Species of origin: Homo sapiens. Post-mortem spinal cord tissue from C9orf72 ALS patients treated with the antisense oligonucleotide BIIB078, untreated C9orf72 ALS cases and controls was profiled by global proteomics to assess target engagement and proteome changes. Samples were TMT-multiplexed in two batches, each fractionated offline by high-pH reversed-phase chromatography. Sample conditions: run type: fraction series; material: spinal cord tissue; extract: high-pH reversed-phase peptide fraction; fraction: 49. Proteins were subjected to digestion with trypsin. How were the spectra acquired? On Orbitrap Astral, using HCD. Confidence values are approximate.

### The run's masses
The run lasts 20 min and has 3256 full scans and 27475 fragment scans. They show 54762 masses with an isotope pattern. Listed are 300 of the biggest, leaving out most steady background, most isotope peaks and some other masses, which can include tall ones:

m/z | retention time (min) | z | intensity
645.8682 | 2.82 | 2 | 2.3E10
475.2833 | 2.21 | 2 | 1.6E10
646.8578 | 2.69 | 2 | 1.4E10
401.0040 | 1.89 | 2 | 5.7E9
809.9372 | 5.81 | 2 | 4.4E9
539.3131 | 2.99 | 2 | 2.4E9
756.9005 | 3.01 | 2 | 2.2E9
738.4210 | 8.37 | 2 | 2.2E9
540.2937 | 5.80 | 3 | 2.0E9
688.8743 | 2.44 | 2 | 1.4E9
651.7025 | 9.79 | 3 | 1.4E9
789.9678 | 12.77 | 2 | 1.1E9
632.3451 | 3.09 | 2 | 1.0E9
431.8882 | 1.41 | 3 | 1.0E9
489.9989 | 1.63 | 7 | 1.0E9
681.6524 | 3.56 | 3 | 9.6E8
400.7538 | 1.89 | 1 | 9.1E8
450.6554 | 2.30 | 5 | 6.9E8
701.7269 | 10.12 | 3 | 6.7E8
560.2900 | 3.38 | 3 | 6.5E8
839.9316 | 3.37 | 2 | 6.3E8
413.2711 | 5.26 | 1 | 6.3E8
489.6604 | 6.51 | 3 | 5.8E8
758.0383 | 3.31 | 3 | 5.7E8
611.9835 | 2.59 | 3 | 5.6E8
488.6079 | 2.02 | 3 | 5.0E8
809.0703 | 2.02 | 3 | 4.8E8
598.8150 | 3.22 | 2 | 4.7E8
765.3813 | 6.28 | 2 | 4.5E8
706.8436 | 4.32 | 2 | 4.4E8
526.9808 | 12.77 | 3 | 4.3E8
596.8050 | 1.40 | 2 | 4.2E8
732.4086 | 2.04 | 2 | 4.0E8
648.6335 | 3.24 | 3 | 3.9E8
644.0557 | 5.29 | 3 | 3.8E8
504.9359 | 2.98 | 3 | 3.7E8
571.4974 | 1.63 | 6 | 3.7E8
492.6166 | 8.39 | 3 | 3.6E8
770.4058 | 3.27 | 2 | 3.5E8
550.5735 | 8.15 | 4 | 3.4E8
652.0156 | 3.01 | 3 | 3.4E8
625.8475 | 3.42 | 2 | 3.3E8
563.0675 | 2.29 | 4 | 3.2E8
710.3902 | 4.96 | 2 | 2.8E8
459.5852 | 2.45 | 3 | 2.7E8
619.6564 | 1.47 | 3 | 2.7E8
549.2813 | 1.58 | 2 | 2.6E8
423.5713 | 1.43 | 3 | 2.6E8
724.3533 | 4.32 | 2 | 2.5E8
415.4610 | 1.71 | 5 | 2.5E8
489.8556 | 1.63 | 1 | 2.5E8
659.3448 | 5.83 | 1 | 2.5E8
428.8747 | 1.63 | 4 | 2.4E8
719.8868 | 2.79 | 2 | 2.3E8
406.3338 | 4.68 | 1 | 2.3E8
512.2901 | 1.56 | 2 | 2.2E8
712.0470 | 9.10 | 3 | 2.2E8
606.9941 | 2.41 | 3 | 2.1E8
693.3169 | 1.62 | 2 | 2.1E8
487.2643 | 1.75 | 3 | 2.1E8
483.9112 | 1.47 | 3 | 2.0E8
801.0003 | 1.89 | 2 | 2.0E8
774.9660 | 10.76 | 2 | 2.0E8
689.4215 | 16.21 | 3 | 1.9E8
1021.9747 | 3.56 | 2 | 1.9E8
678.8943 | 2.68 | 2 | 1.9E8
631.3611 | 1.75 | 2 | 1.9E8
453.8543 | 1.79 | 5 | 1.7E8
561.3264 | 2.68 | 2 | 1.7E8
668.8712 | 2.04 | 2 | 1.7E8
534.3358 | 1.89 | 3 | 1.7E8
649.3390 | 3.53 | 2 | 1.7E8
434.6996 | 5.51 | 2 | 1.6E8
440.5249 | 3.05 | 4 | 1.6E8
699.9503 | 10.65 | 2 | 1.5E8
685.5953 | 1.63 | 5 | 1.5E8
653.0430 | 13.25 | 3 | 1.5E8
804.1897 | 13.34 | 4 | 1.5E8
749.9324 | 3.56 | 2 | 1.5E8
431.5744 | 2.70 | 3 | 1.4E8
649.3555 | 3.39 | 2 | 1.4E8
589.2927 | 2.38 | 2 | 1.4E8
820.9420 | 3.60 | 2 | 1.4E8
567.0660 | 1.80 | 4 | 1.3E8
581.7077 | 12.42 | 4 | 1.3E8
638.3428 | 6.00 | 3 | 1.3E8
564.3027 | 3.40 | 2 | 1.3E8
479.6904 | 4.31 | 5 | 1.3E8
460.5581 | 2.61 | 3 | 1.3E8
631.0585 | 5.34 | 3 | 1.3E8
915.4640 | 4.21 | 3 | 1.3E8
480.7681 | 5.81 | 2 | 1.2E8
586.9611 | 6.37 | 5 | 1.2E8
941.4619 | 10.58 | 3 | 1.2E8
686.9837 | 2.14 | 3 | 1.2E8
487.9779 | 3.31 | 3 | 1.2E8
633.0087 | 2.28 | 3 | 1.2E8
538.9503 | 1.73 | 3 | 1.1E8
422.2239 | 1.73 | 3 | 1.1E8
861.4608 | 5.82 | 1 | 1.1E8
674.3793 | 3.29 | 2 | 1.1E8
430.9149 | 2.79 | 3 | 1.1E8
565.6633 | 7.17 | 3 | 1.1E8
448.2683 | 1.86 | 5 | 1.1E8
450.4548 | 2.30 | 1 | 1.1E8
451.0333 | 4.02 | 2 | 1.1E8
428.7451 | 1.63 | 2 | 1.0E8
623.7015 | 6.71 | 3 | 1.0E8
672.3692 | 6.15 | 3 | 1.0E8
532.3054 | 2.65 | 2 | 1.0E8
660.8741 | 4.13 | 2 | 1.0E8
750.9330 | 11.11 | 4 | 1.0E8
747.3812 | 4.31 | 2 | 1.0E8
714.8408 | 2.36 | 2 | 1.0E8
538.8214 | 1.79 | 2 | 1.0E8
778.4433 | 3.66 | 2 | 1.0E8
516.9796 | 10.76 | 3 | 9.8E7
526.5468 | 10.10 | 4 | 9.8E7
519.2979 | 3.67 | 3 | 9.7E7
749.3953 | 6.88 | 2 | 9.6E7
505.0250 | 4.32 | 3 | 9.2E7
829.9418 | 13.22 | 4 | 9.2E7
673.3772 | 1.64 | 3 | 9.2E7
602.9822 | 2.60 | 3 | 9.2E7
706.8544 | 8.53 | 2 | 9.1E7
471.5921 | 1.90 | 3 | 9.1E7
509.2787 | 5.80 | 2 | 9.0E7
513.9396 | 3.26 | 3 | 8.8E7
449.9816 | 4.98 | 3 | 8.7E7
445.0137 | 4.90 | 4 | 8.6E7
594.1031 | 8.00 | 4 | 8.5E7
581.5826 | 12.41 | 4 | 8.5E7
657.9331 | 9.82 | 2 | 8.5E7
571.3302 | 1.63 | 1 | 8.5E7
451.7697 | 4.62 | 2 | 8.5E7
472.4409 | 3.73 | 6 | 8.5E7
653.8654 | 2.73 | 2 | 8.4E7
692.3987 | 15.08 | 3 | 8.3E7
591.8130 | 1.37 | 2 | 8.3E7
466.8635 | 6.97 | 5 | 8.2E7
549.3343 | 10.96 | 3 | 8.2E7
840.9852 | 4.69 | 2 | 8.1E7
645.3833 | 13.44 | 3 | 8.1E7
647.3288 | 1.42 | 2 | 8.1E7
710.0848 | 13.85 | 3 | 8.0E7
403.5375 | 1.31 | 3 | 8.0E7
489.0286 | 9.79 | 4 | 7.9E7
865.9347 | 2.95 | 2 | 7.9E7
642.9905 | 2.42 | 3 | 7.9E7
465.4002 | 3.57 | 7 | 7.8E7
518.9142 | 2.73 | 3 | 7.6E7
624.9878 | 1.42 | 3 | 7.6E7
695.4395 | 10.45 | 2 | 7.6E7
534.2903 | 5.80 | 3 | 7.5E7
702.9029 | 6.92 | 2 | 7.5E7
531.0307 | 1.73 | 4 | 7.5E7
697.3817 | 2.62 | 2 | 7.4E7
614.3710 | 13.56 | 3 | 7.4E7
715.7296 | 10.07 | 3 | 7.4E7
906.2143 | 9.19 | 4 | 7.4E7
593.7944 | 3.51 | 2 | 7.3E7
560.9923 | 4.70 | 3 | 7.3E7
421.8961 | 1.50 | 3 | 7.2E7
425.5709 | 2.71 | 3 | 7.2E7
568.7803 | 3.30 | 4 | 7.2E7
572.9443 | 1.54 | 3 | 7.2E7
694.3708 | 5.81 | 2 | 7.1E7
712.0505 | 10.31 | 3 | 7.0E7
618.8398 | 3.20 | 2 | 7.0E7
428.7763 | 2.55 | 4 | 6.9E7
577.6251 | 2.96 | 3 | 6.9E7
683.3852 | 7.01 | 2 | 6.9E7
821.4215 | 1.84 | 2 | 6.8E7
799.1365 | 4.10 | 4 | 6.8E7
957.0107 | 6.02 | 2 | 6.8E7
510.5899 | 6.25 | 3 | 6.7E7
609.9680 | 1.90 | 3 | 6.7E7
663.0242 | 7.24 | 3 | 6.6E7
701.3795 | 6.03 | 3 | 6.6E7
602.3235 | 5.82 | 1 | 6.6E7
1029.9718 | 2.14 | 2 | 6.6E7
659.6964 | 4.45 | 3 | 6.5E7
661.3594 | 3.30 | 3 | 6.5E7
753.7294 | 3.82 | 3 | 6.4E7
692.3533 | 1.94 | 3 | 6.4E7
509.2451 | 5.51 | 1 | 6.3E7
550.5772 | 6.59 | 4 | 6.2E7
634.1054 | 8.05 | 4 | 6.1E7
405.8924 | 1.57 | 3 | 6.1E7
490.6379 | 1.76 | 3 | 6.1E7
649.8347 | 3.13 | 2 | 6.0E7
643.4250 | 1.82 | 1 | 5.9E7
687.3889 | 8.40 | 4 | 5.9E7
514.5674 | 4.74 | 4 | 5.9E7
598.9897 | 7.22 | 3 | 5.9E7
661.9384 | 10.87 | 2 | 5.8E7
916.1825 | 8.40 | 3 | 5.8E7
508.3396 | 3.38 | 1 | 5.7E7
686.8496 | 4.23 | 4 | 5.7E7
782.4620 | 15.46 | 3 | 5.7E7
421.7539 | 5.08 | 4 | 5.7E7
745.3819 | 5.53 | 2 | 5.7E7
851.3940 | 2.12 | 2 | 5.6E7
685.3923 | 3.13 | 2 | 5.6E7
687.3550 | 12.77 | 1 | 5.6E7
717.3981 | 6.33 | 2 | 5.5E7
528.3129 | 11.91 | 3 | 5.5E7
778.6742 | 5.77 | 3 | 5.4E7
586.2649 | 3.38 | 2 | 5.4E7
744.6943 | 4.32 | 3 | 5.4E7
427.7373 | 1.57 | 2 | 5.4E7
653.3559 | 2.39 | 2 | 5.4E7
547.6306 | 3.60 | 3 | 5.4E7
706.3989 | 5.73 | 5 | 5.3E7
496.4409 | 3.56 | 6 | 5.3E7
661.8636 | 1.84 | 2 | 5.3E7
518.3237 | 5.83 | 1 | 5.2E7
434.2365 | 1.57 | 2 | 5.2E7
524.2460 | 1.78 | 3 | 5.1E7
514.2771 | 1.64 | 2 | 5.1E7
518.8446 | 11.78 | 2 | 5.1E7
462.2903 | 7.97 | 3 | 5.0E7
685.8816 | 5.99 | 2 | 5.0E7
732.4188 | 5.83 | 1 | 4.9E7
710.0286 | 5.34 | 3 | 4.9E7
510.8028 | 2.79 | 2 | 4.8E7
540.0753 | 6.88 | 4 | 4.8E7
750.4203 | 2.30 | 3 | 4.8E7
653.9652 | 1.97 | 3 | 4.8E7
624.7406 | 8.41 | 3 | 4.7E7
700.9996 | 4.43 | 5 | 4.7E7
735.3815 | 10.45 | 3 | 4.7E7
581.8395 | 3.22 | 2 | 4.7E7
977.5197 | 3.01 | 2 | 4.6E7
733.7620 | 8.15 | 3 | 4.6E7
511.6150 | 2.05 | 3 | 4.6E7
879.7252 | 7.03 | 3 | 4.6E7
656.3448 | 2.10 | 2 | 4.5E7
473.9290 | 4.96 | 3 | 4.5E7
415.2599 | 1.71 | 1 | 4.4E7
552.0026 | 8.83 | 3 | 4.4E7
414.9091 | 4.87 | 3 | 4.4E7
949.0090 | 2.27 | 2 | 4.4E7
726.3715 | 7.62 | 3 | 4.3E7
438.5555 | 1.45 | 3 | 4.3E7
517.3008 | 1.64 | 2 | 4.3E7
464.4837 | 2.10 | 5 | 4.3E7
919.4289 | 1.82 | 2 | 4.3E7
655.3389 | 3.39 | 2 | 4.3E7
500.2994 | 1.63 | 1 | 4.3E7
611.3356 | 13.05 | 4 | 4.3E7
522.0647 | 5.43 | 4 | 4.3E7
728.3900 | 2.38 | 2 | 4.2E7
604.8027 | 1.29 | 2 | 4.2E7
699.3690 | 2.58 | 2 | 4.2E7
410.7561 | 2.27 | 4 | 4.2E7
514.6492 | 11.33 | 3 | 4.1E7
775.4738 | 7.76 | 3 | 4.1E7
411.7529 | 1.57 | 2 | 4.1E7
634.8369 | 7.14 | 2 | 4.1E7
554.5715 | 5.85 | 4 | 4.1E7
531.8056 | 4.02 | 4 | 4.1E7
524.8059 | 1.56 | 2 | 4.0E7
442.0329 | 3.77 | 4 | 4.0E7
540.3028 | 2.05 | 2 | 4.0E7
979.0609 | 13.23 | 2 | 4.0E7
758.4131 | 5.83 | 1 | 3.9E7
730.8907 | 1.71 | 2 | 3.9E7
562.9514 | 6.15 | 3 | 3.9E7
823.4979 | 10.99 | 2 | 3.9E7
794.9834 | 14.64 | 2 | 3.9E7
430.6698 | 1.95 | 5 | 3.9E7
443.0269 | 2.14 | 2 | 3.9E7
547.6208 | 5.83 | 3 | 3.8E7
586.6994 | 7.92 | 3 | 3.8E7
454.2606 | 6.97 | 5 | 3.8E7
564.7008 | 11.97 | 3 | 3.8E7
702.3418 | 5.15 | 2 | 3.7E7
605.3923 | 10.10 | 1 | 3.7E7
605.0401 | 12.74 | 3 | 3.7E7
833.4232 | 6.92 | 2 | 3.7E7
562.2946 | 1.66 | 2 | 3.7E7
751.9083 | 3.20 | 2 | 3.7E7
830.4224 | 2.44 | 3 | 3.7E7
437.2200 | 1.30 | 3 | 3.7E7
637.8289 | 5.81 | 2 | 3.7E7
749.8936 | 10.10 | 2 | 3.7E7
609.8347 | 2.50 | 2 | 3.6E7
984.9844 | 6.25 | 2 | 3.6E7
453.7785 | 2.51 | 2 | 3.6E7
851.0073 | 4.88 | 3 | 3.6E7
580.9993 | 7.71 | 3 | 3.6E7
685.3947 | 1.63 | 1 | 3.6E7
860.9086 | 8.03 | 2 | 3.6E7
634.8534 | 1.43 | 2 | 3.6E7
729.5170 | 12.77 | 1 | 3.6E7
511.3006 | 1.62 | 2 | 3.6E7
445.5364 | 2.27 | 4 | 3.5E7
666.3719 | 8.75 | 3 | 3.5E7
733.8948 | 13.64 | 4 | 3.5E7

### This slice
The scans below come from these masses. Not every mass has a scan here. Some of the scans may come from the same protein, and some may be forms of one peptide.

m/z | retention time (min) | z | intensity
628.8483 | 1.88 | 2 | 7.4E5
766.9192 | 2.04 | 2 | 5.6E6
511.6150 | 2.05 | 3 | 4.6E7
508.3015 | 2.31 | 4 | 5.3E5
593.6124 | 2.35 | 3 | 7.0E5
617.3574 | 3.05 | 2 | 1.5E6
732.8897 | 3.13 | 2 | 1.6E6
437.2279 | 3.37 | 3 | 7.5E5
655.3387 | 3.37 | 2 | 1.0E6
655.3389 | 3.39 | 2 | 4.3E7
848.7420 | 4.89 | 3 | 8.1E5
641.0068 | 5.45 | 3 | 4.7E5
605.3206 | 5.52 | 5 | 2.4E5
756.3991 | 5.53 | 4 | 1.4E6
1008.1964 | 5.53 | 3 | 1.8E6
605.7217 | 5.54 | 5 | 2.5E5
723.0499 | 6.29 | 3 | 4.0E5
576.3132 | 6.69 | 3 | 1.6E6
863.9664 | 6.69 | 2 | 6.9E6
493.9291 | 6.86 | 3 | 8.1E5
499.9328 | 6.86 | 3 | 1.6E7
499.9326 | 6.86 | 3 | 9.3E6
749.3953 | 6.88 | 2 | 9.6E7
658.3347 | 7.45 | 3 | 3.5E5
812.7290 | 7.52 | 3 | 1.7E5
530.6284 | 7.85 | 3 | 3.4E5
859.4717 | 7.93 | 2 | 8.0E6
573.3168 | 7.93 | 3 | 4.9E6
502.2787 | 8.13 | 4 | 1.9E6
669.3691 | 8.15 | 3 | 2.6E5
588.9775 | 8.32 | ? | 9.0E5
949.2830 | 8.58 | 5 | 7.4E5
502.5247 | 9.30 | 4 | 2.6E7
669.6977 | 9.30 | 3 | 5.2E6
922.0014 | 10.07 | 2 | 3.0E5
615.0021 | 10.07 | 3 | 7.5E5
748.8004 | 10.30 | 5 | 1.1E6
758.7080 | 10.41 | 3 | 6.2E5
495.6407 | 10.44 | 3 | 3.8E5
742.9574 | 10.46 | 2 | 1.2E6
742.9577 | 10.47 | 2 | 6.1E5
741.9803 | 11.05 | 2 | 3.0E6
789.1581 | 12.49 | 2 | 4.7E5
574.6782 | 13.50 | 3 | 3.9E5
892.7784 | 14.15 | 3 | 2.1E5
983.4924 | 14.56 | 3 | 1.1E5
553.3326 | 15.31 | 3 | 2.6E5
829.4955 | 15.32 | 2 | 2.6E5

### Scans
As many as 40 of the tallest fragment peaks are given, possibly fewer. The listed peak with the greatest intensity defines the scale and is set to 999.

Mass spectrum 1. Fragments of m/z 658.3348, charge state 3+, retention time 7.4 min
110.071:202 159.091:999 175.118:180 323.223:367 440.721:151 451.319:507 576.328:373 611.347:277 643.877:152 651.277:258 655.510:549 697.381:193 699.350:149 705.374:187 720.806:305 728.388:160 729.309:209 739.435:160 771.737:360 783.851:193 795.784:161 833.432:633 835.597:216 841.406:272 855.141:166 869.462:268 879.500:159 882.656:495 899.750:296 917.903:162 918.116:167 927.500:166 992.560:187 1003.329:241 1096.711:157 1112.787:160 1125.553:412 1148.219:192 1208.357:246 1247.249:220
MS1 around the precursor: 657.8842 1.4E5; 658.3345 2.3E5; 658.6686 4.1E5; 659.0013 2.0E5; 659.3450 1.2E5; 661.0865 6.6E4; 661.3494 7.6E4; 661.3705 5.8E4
Best hit: (+304.21)-EAAEQWLDDC(+57.02)K(+304.21)
Assignment confidence: 99%
Lower-ranked matches: none
Assignments: W immonium (159.091) | y1 (451.319) | b3 (576.328) | y2 (611.347) | y8++ (699.350) | b4 (705.374) | b5 (833.432) | y4 (841.406)

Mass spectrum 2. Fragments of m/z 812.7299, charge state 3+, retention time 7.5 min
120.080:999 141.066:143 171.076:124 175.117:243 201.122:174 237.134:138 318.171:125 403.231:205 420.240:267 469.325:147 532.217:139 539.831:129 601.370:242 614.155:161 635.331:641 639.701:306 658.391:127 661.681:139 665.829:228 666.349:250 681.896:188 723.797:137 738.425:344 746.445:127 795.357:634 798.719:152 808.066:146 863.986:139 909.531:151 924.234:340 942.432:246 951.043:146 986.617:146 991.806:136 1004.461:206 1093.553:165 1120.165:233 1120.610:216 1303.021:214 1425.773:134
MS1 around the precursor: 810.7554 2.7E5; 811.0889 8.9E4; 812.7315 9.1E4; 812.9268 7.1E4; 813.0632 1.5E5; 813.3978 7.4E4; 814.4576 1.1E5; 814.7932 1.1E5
Best hit: (+304.21)-DSGAC(+57.02)FSASEPDAVHVVLDR
Assignment confidence: 90%
Lower-ranked matches: none
Assignments: F immonium (120.080) | y1 (175.117) | int. VH (237.134) | y3 (403.231) | b1 (420.240) | y5 (601.370) | b4 (635.331) | y6 (738.425) | b5 (795.357) | b6 (942.432) | y10 (1120.610)

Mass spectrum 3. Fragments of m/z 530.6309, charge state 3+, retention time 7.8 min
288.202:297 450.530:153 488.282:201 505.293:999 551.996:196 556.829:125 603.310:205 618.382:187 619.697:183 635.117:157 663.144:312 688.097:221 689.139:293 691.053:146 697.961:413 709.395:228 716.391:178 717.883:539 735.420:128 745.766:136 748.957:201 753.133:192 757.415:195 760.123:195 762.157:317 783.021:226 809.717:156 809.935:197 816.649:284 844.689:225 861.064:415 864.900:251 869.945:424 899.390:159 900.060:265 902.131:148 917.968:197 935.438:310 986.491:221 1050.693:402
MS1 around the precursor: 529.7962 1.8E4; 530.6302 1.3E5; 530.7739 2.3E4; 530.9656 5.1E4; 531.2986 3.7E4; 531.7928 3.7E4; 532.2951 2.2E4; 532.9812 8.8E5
Best hit: (+304.21)-EAIQQLDAELR
Assignment confidence: 99%
Lower-ranked matches: none
Assignments: y2 (288.202) | y4 (488.282) | b2 (505.293) | y5 (603.310) | b3 (618.382) | y6 (716.391)

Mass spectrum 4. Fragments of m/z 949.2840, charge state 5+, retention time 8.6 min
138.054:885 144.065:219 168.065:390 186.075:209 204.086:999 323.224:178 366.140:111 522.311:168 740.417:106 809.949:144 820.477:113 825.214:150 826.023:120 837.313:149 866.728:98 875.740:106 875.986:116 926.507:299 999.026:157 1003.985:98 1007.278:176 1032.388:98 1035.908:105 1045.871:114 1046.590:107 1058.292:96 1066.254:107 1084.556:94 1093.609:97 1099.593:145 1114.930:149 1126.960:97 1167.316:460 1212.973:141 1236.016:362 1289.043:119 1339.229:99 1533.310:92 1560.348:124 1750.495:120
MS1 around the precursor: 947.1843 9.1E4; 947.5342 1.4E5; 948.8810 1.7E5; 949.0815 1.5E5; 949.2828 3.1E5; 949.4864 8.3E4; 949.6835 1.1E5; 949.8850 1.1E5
Best hit: no peptide assigned

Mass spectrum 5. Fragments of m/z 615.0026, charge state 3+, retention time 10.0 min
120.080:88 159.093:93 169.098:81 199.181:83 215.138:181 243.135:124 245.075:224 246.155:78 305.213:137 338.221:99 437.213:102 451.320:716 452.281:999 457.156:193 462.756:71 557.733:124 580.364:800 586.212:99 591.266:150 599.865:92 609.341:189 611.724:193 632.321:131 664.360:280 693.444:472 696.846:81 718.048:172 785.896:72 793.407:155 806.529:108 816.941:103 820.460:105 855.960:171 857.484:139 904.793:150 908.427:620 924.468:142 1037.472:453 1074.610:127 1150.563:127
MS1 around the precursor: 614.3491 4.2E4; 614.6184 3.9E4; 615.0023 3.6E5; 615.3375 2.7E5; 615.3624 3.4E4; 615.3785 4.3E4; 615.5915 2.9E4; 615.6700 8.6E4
Best hit: (+304.21)-FPDEDEILEK(+304.21)
Assignment confidence: 99%
Lower-ranked matches: none
Assignments: F immonium (120.080) | int. EI-CO (215.138) | int. EI (243.135) | int. DE (245.075) | whole tag (305.213) | y3-H2O++ (338.221) | y1 (451.320) | b1 (452.281) | int. PDED (457.156) | y2 (580.364) | b3 (664.360) | y3 (693.444) | b4 (793.407) | y4 (806.529) | b5 (908.427) | b6 (1037.472) | b7 (1150.563)

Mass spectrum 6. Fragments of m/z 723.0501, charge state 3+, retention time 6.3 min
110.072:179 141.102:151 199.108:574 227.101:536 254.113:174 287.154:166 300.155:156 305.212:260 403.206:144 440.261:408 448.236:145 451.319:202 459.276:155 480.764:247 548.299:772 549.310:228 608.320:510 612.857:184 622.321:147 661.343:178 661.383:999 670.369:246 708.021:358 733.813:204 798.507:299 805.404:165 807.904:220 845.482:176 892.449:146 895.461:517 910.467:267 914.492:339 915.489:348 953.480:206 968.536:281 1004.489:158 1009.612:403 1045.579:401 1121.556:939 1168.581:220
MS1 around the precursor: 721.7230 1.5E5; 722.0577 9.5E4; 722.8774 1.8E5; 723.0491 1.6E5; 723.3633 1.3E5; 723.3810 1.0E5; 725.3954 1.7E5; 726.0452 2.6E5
Best hit: (+304.21)-QDLPSSLPEPETQAPPR isolated at M+1
Assignment confidence: 85%
Lower-ranked matches: none
Assignments: int. PE-CO (199.108) | int. PE (227.101) | whole tag (305.212) | y4 (440.261) | y8++ (448.236) | b2 (548.299) | y12++ (661.343) | b3 (661.383) | y8 (895.461) | b6-H2O (914.492) | b6-H2O iso1 (915.489) | b7 (1045.579) | y10 (1121.556)

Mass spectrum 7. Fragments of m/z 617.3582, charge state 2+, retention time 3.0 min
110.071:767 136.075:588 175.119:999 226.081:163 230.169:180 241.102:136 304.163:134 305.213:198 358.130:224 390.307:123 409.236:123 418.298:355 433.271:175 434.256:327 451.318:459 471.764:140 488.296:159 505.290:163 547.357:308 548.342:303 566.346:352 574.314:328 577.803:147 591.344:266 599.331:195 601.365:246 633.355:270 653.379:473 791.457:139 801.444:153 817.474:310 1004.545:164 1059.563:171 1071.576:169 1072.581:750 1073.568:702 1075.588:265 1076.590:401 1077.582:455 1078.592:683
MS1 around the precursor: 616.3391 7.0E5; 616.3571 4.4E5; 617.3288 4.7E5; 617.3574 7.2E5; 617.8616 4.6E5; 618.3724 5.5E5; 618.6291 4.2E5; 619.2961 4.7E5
Best hit: (+304.21)-QAELAIER
Assignment confidence: 98%
Lower-ranked matches: none
Assignments: y1 (175.119) | y2 (304.163) | whole tag (305.213) | b1 (433.271) | y5 (601.365) | b3 (633.355) | y7 (801.444) | b5 (817.474)

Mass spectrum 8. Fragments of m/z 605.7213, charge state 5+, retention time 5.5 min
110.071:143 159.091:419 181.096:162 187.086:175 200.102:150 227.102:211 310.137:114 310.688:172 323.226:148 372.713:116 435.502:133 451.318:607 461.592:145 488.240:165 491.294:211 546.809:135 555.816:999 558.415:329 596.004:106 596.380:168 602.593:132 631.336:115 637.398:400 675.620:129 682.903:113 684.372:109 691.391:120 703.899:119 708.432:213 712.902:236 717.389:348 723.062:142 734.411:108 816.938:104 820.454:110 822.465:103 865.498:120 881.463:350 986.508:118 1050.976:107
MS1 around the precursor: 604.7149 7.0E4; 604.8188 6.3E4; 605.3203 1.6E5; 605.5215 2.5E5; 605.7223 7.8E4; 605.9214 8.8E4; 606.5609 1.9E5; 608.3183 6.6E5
Best hit: (+304.21)-K(+304.21)EDEPPEQAEPEPTEAWK(+304.21) isolated at M+2
Assignment confidence: 90%
Lower-ranked matches: none
Assignments: W immonium (159.091) | int. QA (200.102) | int. EP (227.102) | y2-NH3++ (310.688) | y1 (451.318) | b3++ (491.294) | b4-H2O++ (546.809) | b4++ (555.816) | y8++ (631.336) | y2 (637.398) | y3 (708.432) | b7++ (717.389) | b9++ (816.938) | y4-NH3 (820.454) | b10++ (881.463)

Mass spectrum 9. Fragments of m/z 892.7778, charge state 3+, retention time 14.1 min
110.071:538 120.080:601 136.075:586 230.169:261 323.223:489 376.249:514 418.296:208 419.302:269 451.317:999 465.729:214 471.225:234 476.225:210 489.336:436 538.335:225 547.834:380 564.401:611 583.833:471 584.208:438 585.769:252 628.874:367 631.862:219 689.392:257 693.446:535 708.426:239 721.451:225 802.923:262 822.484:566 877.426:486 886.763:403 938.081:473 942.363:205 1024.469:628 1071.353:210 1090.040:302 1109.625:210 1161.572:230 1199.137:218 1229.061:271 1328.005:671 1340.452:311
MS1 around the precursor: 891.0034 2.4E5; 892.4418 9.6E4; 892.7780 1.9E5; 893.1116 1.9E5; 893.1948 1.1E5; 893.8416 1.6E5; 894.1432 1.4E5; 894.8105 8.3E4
Best hit: (+304.21)-TSEDASEYFENYIEELK(+304.21) isolated at M+1
Assignment confidence: 90%
Lower-ranked matches: none
Assignments: F immonium (120.080) | Y immonium (136.075) | y1 (451.317) | y2 (564.401) | y3 (693.446) | y4 (822.484) | precursor-NH3+++ (886.763) | b7 (1024.469)

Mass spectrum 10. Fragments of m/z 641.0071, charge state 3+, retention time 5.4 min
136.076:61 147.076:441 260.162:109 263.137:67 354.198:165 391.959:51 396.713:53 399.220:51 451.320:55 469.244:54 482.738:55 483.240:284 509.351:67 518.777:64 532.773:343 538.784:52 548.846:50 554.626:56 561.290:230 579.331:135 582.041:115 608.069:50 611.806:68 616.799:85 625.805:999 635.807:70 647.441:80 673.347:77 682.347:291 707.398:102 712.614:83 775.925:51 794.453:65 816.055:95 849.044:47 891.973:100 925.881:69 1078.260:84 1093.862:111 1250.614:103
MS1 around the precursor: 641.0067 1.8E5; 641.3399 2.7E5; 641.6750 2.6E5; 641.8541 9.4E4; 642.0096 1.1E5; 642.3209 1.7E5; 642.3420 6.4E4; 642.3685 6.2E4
Best hit: (+304.21)-HHQEEVGELLGQIQ
Assignment confidence: 99%
Lower-ranked matches: none
Assignments: y1 (147.076) | y2 (260.162) | b3++ (354.198) | int. VGEL (399.220) | b5++ (483.240) | b6++ (532.773) | b7++ (561.290) | b2 (579.331) | b8-H2O++ (616.799) | b8++ (625.805) | b9-H2O++ (673.347) | b9++ (682.347) | b3 (707.398) | b8 (1250.614)

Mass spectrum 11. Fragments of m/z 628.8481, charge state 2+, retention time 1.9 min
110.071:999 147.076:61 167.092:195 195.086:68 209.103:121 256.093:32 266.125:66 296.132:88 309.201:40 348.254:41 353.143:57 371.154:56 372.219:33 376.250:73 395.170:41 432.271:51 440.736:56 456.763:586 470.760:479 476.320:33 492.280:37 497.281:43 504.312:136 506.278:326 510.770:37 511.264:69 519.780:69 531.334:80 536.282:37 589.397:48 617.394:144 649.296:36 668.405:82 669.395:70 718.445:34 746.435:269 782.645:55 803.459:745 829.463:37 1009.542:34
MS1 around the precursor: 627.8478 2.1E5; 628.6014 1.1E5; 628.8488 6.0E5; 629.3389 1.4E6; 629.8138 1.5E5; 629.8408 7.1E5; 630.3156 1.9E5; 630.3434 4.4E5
Best hit: (+304.21)-AQLEGHAVQ
Assignment confidence: 99%
Lower-ranked matches: none
Assignments: H immonium (110.071) | y1 (147.076) | int. GH-CO (167.092) | int. GH (195.086) | int. HA (209.103) | int. GHA (266.125) | a1 (348.254) | b1 (376.250) | b6++ (470.760) | a2 (476.320) | b7-H2O++ (497.281) | b2 (504.312) | b7++ (506.278) | y5 (511.264) | a3 (589.397) | b3 (617.394) | a4 (718.445) | b4 (746.435) | b5 (803.459)

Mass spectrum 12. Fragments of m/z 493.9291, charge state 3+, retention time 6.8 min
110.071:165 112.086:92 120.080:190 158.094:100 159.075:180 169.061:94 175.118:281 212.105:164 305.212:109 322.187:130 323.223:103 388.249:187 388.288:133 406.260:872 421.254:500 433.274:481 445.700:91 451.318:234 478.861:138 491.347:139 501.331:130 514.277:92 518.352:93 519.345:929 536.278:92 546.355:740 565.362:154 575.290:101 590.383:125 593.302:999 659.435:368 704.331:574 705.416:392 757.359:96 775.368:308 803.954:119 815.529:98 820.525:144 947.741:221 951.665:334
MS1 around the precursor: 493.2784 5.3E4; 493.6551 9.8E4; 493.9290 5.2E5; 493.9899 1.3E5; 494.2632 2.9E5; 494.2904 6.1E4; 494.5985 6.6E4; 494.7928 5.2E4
Best hit: (+304.21)-TLADAE(-18.01)GDVFR
Assignment confidence: 90%
Lower-ranked matches: none
Assignments: R-NH3 immonium (112.086) | F immonium (120.080) | y1-NH3 (158.094) | int. E(-18.01)G (169.061) | y1 (175.118) | whole tag (305.212) | y2 (322.187) | b1 (406.260) | y3 (421.254) | y8++ (445.700) | a2 (491.347) | b2-H2O (501.331) | b2 (519.345) | y4 (536.278) | y5-H2O (575.290) | b3 (590.383) | y5 (593.302) | y6 (704.331) | b4 (705.416) | y7-H2O (757.359) | y7 (775.368)

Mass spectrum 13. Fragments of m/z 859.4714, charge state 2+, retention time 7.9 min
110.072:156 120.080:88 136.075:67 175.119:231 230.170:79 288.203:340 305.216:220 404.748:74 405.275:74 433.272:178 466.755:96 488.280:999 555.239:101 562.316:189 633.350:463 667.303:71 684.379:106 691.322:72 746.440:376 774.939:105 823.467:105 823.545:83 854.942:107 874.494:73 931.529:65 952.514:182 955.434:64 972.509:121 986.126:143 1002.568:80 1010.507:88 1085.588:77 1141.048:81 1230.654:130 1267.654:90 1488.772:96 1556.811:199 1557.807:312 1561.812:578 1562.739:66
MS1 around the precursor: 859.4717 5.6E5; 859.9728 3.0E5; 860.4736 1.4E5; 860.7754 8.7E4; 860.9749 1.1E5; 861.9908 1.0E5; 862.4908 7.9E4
Against scan 3, the neutral mass is about 128.06 Da heavier. Shared peaks include that scan's y2 and y4. Shifted by that mass: scan 3's b2 to 633.350 (b3 here), b3 to 746.440 (b4 here).
Best hit: (+304.21)-QEAIQQLDAELR
Assignment confidence: 99%
Lower-ranked matches: none
Assignments: y1 (175.119) | y2 (288.203) | whole tag (305.216) | a1 (405.275) | b1 (433.272) | y4 (488.280) | b2 (562.316) | b3 (633.350) | b4 (746.440) | b5 (874.494) | y8 (972.509) | b6 (1002.568) | y9 (1085.588) | b8 (1230.654) | y11-H2O (1267.654)

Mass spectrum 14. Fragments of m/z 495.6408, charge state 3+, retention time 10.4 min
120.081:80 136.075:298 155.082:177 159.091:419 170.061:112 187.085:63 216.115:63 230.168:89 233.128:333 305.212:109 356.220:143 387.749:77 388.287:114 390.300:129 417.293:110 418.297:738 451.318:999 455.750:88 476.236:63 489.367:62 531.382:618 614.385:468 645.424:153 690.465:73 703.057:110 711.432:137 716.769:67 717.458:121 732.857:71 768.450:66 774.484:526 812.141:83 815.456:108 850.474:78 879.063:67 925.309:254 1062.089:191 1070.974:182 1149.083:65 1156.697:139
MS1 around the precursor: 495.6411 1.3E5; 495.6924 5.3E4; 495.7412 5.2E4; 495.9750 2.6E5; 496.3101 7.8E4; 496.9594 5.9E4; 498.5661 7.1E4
Best hit: (+304.21)-LIWGPYK(+304.21)
Assignment confidence: 99%
Lower-ranked matches: none
Assignments: Y immonium (136.075) | int. GP (155.082) | W immonium (159.091) | whole tag (305.212) | y3++ (356.220) | a1 (390.300) | b1 (418.297) | y1 (451.318) | b2 (531.382) | y2 (614.385) | y3 (711.432) | b3 (717.458) | y4 (768.450) | b4 (774.484)

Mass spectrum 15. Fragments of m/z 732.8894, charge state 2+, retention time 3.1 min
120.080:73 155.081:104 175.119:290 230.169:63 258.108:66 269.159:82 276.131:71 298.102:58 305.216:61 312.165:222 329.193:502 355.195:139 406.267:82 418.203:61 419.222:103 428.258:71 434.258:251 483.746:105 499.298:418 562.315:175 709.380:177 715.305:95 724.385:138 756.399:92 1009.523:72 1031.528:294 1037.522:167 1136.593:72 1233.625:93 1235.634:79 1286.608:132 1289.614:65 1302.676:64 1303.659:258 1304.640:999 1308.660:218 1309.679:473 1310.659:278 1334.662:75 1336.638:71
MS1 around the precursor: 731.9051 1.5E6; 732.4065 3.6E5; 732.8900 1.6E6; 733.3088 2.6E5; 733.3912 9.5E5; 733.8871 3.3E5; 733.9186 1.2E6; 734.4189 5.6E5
Best hit: (+304.21)-EQFQEAVPGR
Assignment confidence: 99%
Lower-ranked matches: none
Assignments: F immonium (120.080) | int. PG (155.081) | y1 (175.119) | int. QE (258.108) | whole tag (305.216) | y3-NH3 (312.165) | y3 (329.193) | a1 (406.267) | y4 (428.258) | b1 (434.258) | y5 (499.298) | b2 (562.315) | b3 (709.380) | precursor-NH3++ (724.385) | y7 (756.399) | a6 (1009.523) | y9 (1031.528) | b6 (1037.522) | b7 (1136.593)

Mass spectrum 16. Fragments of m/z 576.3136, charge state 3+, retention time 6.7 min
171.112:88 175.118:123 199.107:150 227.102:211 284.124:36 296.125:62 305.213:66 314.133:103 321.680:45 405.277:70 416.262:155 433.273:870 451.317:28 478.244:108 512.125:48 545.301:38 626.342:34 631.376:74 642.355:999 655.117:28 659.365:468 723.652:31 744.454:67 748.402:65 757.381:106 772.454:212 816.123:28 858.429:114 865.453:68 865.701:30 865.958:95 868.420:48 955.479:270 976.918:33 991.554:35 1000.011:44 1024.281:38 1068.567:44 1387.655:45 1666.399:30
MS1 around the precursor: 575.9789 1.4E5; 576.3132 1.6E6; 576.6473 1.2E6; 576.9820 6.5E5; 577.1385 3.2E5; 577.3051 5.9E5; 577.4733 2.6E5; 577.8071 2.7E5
Best hit: (+304.21)-QPELPTDPEGALR
Assignment confidence: 99%
Lower-ranked matches: none
Assignments: int. PT-CO (171.112) | y1 (175.118) | int. PT (199.107) | int. PE (227.102) | int. PEG (284.124) | int. PTD-H2O (296.125) | whole tag (305.213) | int. PTD (314.133) | y6++ (321.680) | a1 (405.277) | y4 (416.262) | b1 (433.273) | y9++ (478.244) | y5 (545.301) | a3 (631.376) | y6 (642.355) | b3 (659.365) | a4 (744.454) | y7 (757.381) | b4 (772.454) | y8 (858.429) | y9 (955.479) | y10 (1068.567)

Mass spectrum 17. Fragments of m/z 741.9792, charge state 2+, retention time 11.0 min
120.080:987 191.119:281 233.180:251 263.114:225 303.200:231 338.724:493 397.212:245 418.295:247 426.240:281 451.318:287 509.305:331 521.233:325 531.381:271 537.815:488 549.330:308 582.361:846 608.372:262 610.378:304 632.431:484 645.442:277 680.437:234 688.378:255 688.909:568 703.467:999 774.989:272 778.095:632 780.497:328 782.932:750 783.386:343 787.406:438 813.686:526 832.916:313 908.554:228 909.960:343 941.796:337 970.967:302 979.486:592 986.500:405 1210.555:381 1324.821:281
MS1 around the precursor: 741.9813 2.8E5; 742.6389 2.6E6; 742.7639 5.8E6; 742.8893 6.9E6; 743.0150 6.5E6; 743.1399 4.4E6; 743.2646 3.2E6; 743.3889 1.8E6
Best hit: (+304.21)-LITAVVMK(+304.21)
Assignment confidence: 99%
Lower-ranked matches: none
Assignments: b1 (418.295) | y1 (451.318) | b2 (531.381) | y2 (582.361) | b3 (632.431) | b4 (703.467) | y4 (780.497)

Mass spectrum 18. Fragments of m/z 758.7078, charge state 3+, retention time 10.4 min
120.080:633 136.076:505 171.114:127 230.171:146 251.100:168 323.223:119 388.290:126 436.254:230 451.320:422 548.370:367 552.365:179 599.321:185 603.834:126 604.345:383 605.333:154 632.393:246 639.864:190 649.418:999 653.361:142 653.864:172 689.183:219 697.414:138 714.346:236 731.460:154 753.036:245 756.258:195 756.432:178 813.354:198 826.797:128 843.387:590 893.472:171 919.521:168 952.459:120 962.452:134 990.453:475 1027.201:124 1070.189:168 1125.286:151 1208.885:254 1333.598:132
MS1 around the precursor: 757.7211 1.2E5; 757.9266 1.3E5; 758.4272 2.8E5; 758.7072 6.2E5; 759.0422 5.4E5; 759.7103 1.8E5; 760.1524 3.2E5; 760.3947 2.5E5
Best hit: (+304.21)-MYDEFVEDYEPTK(+304.21)
Assignment confidence: 99%
Lower-ranked matches: none
Assignments: F immonium (120.080) | Y immonium (136.076) | b1 (436.254) | y1 (451.320) | y2 (552.365) | b2 (599.321) | y3-NH3 (632.393) | y3 (649.418) | b3 (714.346) | precursor-NH3+++ (753.036) | b4 (843.387) | b5 (990.453) | b8 (1333.598)

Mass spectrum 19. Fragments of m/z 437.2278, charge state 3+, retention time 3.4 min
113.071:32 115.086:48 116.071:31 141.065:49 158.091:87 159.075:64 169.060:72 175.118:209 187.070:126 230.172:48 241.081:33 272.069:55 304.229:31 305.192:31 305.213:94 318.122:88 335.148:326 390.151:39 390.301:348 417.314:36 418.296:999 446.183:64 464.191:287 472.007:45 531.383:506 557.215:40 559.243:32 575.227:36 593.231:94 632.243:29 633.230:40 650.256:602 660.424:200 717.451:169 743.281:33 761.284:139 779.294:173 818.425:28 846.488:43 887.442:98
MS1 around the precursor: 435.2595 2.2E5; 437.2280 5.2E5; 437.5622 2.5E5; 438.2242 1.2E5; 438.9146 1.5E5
Best hit: (+304.21)-LLEGEEC(+57.02)R
Assignment confidence: 99%
Lower-ranked matches: none
Assignments: y1-NH3 (158.091) | int. EG-CO (159.075) | int. EG-H2O (169.060) | y1 (175.118) | int. EG (187.070) | whole tag (305.213) | y2-NH3 (318.122) | y2 (335.148) | y6++ (390.151) | a1 (390.301) | b1 (418.296) | y3-H2O (446.183) | y3 (464.191) | b2 (531.383) | y4-H2O (575.227) | y4 (593.231) | y5-H2O (632.243) | y5-NH3 (633.230) | y5 (650.256) | b3 (660.424) | b4 (717.451) | y6-H2O (761.284) | y6 (779.294) | b5 (846.488)

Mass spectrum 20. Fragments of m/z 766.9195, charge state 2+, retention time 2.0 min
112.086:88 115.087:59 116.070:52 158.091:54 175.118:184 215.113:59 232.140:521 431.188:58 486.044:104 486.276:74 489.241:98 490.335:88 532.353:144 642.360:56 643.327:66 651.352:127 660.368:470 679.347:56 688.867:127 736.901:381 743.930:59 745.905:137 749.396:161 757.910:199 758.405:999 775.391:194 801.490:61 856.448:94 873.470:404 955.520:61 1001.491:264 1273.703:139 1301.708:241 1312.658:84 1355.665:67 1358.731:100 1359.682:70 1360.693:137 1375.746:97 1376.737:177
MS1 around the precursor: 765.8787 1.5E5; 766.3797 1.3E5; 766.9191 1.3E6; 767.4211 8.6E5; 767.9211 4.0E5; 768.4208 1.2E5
Best hit: (+304.21)-ARPEDVISEGR
Assignment confidence: 99%
Lower-ranked matches: none
Assignments: R-NH3 immonium (112.086) | y1-NH3 (158.091) | y1 (175.118) | y2-NH3 (215.113) | y2 (232.140) | y4-NH3 (431.188) | b2 (532.353) | y6-H2O (642.360) | b9++ (651.352) | y6 (660.368) | precursor-H2O++ (757.910) | precursor-NH3++ (758.405) | y7 (775.391) | b5-NH3 (856.448) | b5 (873.470) | b6-NH3 (955.520) | y9 (1001.491) | a9 (1273.703) | b9 (1301.708) | b10 (1358.731)

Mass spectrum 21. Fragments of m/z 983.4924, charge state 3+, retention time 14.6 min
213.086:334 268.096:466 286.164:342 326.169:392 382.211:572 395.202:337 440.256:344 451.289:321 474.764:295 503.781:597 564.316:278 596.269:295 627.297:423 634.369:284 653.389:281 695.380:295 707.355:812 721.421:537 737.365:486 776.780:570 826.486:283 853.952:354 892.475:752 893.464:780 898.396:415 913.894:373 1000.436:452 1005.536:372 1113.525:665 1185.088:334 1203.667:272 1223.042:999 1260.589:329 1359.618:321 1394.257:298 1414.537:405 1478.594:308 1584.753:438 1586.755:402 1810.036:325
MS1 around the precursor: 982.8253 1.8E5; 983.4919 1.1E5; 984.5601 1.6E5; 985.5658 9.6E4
Best hit: unknown

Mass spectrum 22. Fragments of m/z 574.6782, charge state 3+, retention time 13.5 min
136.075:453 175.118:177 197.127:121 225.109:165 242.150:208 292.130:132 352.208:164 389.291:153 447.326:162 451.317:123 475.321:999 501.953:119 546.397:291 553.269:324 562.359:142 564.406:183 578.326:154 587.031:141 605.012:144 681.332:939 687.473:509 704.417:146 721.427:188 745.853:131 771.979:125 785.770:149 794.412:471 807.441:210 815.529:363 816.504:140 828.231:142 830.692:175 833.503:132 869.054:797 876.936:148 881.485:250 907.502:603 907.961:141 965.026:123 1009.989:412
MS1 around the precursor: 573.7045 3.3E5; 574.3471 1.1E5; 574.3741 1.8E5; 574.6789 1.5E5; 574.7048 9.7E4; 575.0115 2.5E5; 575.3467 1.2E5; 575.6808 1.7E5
Best hit: (+304.21)-GLVLQLIQSYQR
Assignment confidence: 99%
Lower-ranked matches: none
Assignments: Y immonium (136.075) | y1 (175.118) | y3-NH3++ (225.109) | int. LQ (242.150) | int. YQ (292.130) | a2 (447.326) | b2 (475.321) | a3 (546.397) | y4 (553.269) | y5 (681.332) | b4 (687.473) | y6 (794.412) | b5 (815.529) | y7 (907.502)

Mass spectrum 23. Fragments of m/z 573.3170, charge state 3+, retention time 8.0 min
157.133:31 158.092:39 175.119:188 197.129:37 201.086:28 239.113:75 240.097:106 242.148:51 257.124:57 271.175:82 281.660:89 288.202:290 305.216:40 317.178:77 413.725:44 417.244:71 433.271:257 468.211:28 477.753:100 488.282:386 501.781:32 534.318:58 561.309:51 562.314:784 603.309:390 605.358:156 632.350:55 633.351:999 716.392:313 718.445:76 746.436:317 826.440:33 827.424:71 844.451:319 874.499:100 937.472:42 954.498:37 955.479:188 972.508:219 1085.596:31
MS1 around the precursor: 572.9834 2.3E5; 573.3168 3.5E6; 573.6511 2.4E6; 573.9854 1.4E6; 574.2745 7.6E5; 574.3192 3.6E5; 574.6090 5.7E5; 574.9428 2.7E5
The same neutral mass as scan 13, in a different charge state and at about the same time. The peaks in common include that scan's b3, b4, b5, y1, y2, y4, y8 and y9.
Best hit: (+304.21)-QEAIQQLDAELR
Assignment confidence: 99%
Lower-ranked matches: none
Assignments: y1-NH3 (158.092) | y1 (175.119) | int. EA (201.086) | int. IQ (242.148) | int. QQ (257.124) | y2-NH3 (271.175) | y2 (288.202) | whole tag (305.216) | y7-H2O++ (413.725) | y3 (417.244) | b1 (433.271) | y8-H2O++ (477.753) | y4 (488.282) | a2 (534.318) | b2 (562.314) | y5 (603.309) | a3 (605.358) | b3 (633.351) | y6 (716.392) | a4 (718.445) | b4 (746.436) | y7-H2O (826.440) | y7-NH3 (827.424) | y7 (844.451) | b5 (874.499) | y8-H2O (954.498) | y8-NH3 (955.479) | y8 (972.508) | y9 (1085.596)

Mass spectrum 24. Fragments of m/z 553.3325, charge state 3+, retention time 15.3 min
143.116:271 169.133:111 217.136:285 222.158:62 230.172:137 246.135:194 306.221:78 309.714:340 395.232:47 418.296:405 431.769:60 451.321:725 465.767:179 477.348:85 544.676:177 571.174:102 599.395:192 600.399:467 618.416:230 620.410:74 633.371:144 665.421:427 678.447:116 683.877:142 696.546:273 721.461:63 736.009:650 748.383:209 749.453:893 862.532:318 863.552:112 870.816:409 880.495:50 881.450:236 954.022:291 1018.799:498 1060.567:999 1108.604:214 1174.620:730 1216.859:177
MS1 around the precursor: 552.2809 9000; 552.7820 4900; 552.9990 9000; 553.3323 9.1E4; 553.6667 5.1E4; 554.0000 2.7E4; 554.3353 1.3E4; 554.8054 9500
Best hit: (+304.21)-LLSMLMDVK(+304.21)
Assignment confidence: 99%
Lower-ranked matches: none
Assignments: b1 (418.296) | y1 (451.321) | b3-H2O (600.399) | b3 (618.416) | y3 (665.421) | a4 (721.461) | b4 (749.453) | b5 (862.532) | b7 (1108.604)

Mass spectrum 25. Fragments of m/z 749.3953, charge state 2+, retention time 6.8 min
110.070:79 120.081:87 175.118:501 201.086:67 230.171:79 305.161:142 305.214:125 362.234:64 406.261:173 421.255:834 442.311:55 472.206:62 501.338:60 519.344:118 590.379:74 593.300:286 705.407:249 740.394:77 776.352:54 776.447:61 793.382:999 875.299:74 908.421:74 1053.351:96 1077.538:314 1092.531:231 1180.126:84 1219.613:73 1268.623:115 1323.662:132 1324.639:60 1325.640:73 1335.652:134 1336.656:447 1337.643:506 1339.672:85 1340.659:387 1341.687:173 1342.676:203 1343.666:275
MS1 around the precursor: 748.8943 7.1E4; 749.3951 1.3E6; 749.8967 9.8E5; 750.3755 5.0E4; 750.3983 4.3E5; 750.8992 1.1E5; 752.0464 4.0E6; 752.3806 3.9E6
Against scan 12, the neutral mass is about 18.01 Da heavier. Shared peaks include that scan's b1, b2, b3, b4, y1, y3 and y5. Shifted by that mass: that scan's y7 to 793.382.
Best hit: (+304.21)-TLADAEGDVFR
Assignment confidence: 99%
Lower-ranked matches: none
Assignments: F immonium (120.081) | y1 (175.118) | int. AE (201.086) | y2-NH3 (305.161) | whole tag (305.214) | b1 (406.261) | y3 (421.255) | b2-H2O (501.338) | b2 (519.344) | b3 (590.379) | y5 (593.300) | b4 (705.407) | precursor-H2O++ (740.394) | y7-NH3 (776.352) | b5 (776.447) | y7 (793.382) | y8 (908.421) | b8 (1077.538) | y10 (1092.531) | b10 (1323.662)

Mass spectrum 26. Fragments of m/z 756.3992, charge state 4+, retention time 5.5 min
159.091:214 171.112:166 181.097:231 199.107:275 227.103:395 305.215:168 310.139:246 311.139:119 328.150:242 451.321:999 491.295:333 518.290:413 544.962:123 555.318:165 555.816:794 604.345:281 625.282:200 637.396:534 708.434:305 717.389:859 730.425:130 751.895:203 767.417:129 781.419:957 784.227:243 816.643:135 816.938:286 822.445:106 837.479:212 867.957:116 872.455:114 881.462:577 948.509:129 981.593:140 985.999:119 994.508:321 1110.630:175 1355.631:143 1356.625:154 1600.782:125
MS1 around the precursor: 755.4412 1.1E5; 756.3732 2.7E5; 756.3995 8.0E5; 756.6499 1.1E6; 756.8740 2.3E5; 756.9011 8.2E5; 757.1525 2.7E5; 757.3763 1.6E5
Best hit: (+304.21)-K(+304.21)EDEPPEQAEPEPTEAWK(+304.21)
Assignment confidence: 99%
Lower-ranked matches: none
Assignments: W immonium (159.091) | int. PT-CO (171.112) | int. PT-H2O (181.097) | int. PT (199.107) | int. EP (227.103) | whole tag (305.215) | int. EPT-H2O (310.139) | int. EPT (328.150) | y1 (451.321) | b3++ (491.295) | y6++ (518.290) | b4++ (555.816) | b5++ (604.345) | int. PEPTEA (625.282) | y2 (637.396) | y3 (708.434) | b7++ (717.389) | precursor-H2O++++ (751.895) | b8++ (781.419) | b9++ (816.938) | y4 (837.479) | b10-H2O++ (872.455) | b10++ (881.462) | b3 (981.593) | b12-NH3++ (985.999) | b12++ (994.508) | b4 (1110.630)

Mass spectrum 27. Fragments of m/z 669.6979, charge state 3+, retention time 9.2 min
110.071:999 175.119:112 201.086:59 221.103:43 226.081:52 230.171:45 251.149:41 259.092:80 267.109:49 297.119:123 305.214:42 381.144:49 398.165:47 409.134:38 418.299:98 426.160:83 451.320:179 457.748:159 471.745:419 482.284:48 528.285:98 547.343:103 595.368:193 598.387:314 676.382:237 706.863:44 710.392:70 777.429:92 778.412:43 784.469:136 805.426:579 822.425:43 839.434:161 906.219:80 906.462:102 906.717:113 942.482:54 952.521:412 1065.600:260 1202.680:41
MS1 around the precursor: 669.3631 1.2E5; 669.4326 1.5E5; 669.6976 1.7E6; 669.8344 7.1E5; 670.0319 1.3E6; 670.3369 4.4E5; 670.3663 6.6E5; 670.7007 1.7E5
Best hit: (+304.21)-LEQ(+0.98)EHLLEDIAHVR
Assignment confidence: 99%
Lower-ranked matches: none
Assignments: H immonium (110.071) | y1 (175.119) | int. HL (251.149) | int. EQ(+0.98) (259.092) | int. EH (267.109) | whole tag (305.214) | b1 (418.299) | b5++ (471.745) | y4 (482.284) | b6++ (528.285) | b2 (547.343) | y5 (595.368) | b3 (676.382) | b9++ (706.863) | y6 (710.392) | a4 (777.429) | b4 (805.426) | y7 (839.434) | b5 (942.482) | y8 (952.521) | y9 (1065.600)

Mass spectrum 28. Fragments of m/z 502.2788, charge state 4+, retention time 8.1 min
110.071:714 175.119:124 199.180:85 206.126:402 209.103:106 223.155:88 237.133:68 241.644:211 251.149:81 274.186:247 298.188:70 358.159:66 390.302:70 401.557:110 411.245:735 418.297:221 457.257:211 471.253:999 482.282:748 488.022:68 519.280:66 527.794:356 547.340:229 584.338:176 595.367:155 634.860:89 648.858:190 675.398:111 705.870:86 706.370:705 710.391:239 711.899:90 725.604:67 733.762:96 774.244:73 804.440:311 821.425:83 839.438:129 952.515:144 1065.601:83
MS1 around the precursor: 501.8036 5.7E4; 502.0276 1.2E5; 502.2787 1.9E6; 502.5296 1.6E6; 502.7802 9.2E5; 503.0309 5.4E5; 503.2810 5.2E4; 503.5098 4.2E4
Against scan 27, this peptide measures about 0.99 Da lighter. Recurring here: scan 27's b2, y1, y4, y5, y6, y7, y8 and y9. Moved by the same mass, divided by the ion's charge: that scan's b3 to 675.398, b4 to 804.440, b5++ to 471.253, b6++ to 527.794, b9++ to 706.370.
Best hit: (+304.21)-LEQEHLLEDIAHVR
Assignment confidence: 99%
Lower-ranked matches: none
Assignments: H immonium (110.071) | y1 (175.119) | y3++ (206.126) | int. AH (209.103) | int. HL-CO (223.155) | int. HV (237.133) | y4++ (241.644) | int. HL (251.149) | y2 (274.186) | y5++ (298.188) | int. LED (358.159) | a1 (390.302) | y10+++ (401.557) | y3 (411.245) | b1 (418.297) | b5++ (471.253) | y4 (482.282) | b6-NH3++ (519.280) | b6++ (527.794) | b2 (547.340) | b7++ (584.338) | y5 (595.367) | b8++ (648.858) | b3 (675.398) | b9++ (706.370) | y6 (710.391) | b4 (804.440) | y7-H2O (821.425) | y7 (839.438) | y8 (952.515) | y9 (1065.601)

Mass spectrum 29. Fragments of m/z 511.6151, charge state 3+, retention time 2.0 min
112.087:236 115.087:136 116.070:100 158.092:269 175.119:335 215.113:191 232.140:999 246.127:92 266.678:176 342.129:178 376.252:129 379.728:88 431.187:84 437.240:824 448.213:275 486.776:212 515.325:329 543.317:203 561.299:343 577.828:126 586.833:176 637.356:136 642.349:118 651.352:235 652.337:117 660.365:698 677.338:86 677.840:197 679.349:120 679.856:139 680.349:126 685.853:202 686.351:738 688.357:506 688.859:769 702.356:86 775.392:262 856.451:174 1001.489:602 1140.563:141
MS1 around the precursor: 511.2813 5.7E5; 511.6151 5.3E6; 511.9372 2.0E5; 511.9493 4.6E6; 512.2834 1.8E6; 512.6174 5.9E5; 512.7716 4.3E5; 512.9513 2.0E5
Same neutral mass as scan 20, at another charge and at about the same time. The peaks in common include scan 20's b9++, y1, y2, y6, y7 and y9.
Best hit: (+304.21)-ARPEDVISEGR
Assignment confidence: 99%
Lower-ranked matches: none
Assignments: R-NH3 immonium (112.087) | y1-NH3 (158.092) | y1 (175.119) | y2-NH3 (215.113) | y2 (232.140) | b2++ (266.678) | int. PED (342.129) | b1 (376.252) | b4++ (379.728) | y4-NH3 (431.187) | b5++ (437.240) | y4 (448.213) | b6++ (486.776) | b2-NH3 (515.325) | b7++ (543.317) | y5 (561.299) | b8-H2O++ (577.828) | b8++ (586.833) | b9++ (651.352) | y6 (660.365) | y7 (775.392) | b5-NH3 (856.451) | y9 (1001.489) | y10-NH3 (1140.563)

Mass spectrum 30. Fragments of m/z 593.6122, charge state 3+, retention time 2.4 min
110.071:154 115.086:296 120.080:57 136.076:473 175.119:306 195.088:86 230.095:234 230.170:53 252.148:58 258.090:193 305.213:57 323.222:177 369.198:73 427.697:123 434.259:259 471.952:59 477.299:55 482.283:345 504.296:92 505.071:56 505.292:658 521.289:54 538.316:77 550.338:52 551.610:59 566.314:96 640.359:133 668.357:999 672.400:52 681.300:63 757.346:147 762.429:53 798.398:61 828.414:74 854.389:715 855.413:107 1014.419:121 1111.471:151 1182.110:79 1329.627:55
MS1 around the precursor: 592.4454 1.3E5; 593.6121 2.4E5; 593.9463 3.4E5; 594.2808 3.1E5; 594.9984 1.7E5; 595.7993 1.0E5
Best hit: (+304.21)-EAYPC(+57.02)PC(+57.02)DIGHR
Assignment confidence: 99%
Lower-ranked matches: none
Assignments: H immonium (110.071) | Y immonium (136.076) | y1 (175.119) | int. GH (195.088) | int. PC(+57.02)-CO (230.095) | int. PC(+57.02) (258.090) | whole tag (305.213) | y3 (369.198) | y7++ (427.697) | b1 (434.259) | a2 (477.299) | y4 (482.283) | b2 (505.292) | a3 (640.359) | b3 (668.357) | y6 (757.346) | y7 (854.389) | y8 (1014.419) | y9 (1111.471)

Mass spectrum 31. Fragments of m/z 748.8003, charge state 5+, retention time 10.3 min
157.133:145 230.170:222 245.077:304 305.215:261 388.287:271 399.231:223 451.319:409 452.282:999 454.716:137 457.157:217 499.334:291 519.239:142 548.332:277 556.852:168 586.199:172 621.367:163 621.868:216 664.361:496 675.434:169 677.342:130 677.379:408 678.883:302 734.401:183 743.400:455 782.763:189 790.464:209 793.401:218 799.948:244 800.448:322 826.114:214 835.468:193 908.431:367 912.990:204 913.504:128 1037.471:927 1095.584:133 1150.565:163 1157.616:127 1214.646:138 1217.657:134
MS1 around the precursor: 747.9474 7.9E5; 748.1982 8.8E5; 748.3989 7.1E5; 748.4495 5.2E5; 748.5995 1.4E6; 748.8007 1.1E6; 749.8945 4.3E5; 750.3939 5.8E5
Best hit: (+304.21)-FPDEDEILEK(+304.21)DEALEDEDNK(+304.21)K(+304.21) isolated at M+2
Assignment confidence: 99%
Lower-ranked matches: none
Assignments: int. DE (245.077) | whole tag (305.215) | y1 (451.319) | b1 (452.282) | int. PDED (457.157) | y3++ (499.334) | y4-NH3++ (548.332) | y4++ (556.852) | int. PDEDE (586.199) | y5++ (621.367) | y5++ iso1 (621.868) | b3 (664.361) | int. LEK(+304.21) (675.434) | int. EK(+304.21)D (677.379) | y6++ (678.883) | y7-H2O++ (734.401) | y7++ (743.400) | y12+++ (782.763) | int. LEK(+304.21)D (790.464) | b4 (793.401) | y8++ (799.948) | y8++ iso1 (800.448) | y9++ (835.468) | b5 (908.431) | b10++ (912.990) | b6 (1037.471) | b7 (1150.565)

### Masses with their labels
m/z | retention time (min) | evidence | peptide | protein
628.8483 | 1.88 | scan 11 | (+304.21)-AQLEGHAVQ | NEFH
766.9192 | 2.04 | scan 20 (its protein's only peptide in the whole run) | (+304.21)-ARPEDVISEGR | MPST (rests on one peptide)
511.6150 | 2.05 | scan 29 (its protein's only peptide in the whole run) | (+304.21)-ARPEDVISEGR | MPST (rests on one peptide)
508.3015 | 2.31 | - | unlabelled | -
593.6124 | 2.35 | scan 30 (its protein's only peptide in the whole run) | (+304.21)-EAYPC(+57.02)PC(+57.02)DIGHR | CMBL (rests on one peptide)
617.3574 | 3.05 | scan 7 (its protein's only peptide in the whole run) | (+304.21)-QAELAIER | PI4K2A (rests on one peptide)
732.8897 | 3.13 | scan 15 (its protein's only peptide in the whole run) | (+304.21)-EQFQEAVPGR | GJC3 (rests on one peptide)
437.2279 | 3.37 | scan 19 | (+304.21)-LLEGEEC(+57.02)R | NEFH (or a close relative)
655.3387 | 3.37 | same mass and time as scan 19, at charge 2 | (+304.21)-LLEGEEC(+57.02)R | NEFH (or a close relative)
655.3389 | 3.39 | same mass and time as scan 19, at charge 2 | (+304.21)-LLEGEEC(+57.02)R | NEFH (or a close relative)
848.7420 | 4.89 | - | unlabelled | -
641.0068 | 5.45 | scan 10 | (+304.21)-HHQEEVGELLGQIQ | NEFH
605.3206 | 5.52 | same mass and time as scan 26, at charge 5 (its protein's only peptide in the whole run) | (+304.21)-K(+304.21)EDEPPEQAEPEPTEAWK(+304.21) | EPB41 (rests on one peptide)
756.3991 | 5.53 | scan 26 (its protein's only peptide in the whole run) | (+304.21)-K(+304.21)EDEPPEQAEPEPTEAWK(+304.21) | EPB41 (rests on one peptide)
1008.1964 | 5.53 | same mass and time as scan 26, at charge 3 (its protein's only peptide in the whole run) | (+304.21)-K(+304.21)EDEPPEQAEPEPTEAWK(+304.21) | EPB41 (rests on one peptide)
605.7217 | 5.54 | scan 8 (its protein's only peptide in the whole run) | (+304.21)-K(+304.21)EDEPPEQAEPEPTEAWK(+304.21) isolated at M+2 | EPB41 (rests on one peptide)
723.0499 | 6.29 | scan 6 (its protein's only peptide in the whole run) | (+304.21)-QDLPSSLPEPETQAPPR isolated at M+1 | PPM1F (rests on one peptide)
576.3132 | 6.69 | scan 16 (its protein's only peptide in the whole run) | (+304.21)-QPELPTDPEGALR | PPM1F (rests on one peptide)
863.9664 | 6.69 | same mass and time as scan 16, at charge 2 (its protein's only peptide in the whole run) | (+304.21)-QPELPTDPEGALR | PPM1F (rests on one peptide)
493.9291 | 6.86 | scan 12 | (+304.21)-TLADAE(-18.01)GDVFR | ALDH6A1
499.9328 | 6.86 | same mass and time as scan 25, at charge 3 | (+304.21)-TLADAEGDVFR | ALDH6A1
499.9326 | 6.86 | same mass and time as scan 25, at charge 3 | (+304.21)-TLADAEGDVFR | ALDH6A1
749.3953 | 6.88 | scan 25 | (+304.21)-TLADAEGDVFR | ALDH6A1
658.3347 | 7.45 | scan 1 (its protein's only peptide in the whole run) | (+304.21)-EAAEQWLDDC(+57.02)K(+304.21) | FRYL (rests on one peptide)
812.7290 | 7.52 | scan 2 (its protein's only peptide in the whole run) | (+304.21)-DSGAC(+57.02)FSASEPDAVHVVLDR | GATD1 (rests on one peptide)
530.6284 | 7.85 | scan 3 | (+304.21)-EAIQQLDAELR | NEFH
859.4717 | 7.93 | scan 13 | (+304.21)-QEAIQQLDAELR | NEFH
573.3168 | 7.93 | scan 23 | (+304.21)-QEAIQQLDAELR | NEFH
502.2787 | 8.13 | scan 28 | (+304.21)-LEQEHLLEDIAHVR | NEFH
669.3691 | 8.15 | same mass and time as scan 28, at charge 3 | (+304.21)-LEQEHLLEDIAHVR | NEFH
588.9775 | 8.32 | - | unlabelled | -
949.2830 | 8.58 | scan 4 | unlabelled | -
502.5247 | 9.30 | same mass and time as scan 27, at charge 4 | (+304.21)-LEQ(+0.98)EHLLEDIAHVR | NEFH
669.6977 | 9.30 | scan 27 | (+304.21)-LEQ(+0.98)EHLLEDIAHVR | NEFH
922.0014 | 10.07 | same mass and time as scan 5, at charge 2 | (+304.21)-FPDEDEILEK(+304.21) | EIF2S2
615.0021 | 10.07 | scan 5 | (+304.21)-FPDEDEILEK(+304.21) | EIF2S2
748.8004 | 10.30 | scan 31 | (+304.21)-FPDEDEILEK(+304.21)DEALEDEDNK(+304.21)K(+304.21) isolated at M+2 | EIF2S2
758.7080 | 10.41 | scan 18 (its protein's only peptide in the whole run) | (+304.21)-MYDEFVEDYEPTK(+304.21) | RALB (or a close relative) (rests on one peptide)
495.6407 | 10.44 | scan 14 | (+304.21)-LIWGPYK(+304.21) | SEC31A
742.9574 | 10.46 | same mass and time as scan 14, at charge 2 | (+304.21)-LIWGPYK(+304.21) | SEC31A
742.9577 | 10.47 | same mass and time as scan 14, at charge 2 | (+304.21)-LIWGPYK(+304.21) | SEC31A
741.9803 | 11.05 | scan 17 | (+304.21)-LITAVVMK(+304.21) | SEC31A
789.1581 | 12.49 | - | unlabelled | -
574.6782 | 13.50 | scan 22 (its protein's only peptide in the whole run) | (+304.21)-GLVLQLIQSYQR | SENP3 (rests on one peptide)
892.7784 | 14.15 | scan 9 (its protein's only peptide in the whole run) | (+304.21)-TSEDASEYFENYIEELK(+304.21) isolated at M+1 | PARP4 (rests on one peptide)
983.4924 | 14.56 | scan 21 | unlabelled | -
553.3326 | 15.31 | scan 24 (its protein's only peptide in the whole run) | (+304.21)-LLSMLMDVK(+304.21) | ARHGAP10 (rests on one peptide)
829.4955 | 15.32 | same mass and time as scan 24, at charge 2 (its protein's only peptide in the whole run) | (+304.21)-LLSMLMDVK(+304.21) | ARHGAP10 (rests on one peptide)

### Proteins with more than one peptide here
- Scans 3, 10, 11, 13, 19, 23, 27 and 28: 6 peptides of Neurofilament heavy polypeptide (NEFH, P12036). These scans cover residues 169-182, 233-246, 276-284, 361-372 and 405-412 of its 1020 residues. 1 of the peptides could also come from a close relative.
- Scans 5 and 31: 2 peptides of Eukaryotic translation initiation factor 2 subunit 2 (EIF2S2, P20042). These scans cover residues 133-153 of its 333 residues.
- Scans 6 and 16: 2 peptides of Protein phosphatase 1F (PPM1F, P49593). These scans cover residues 220-232 and 437-453 of its 454 residues.
- Scans 14 and 17: 2 peptides of Protein transport protein Sec31A (SEC31A, O94979). These scans cover residues 72-78 and 628-635 of its 1220 residues.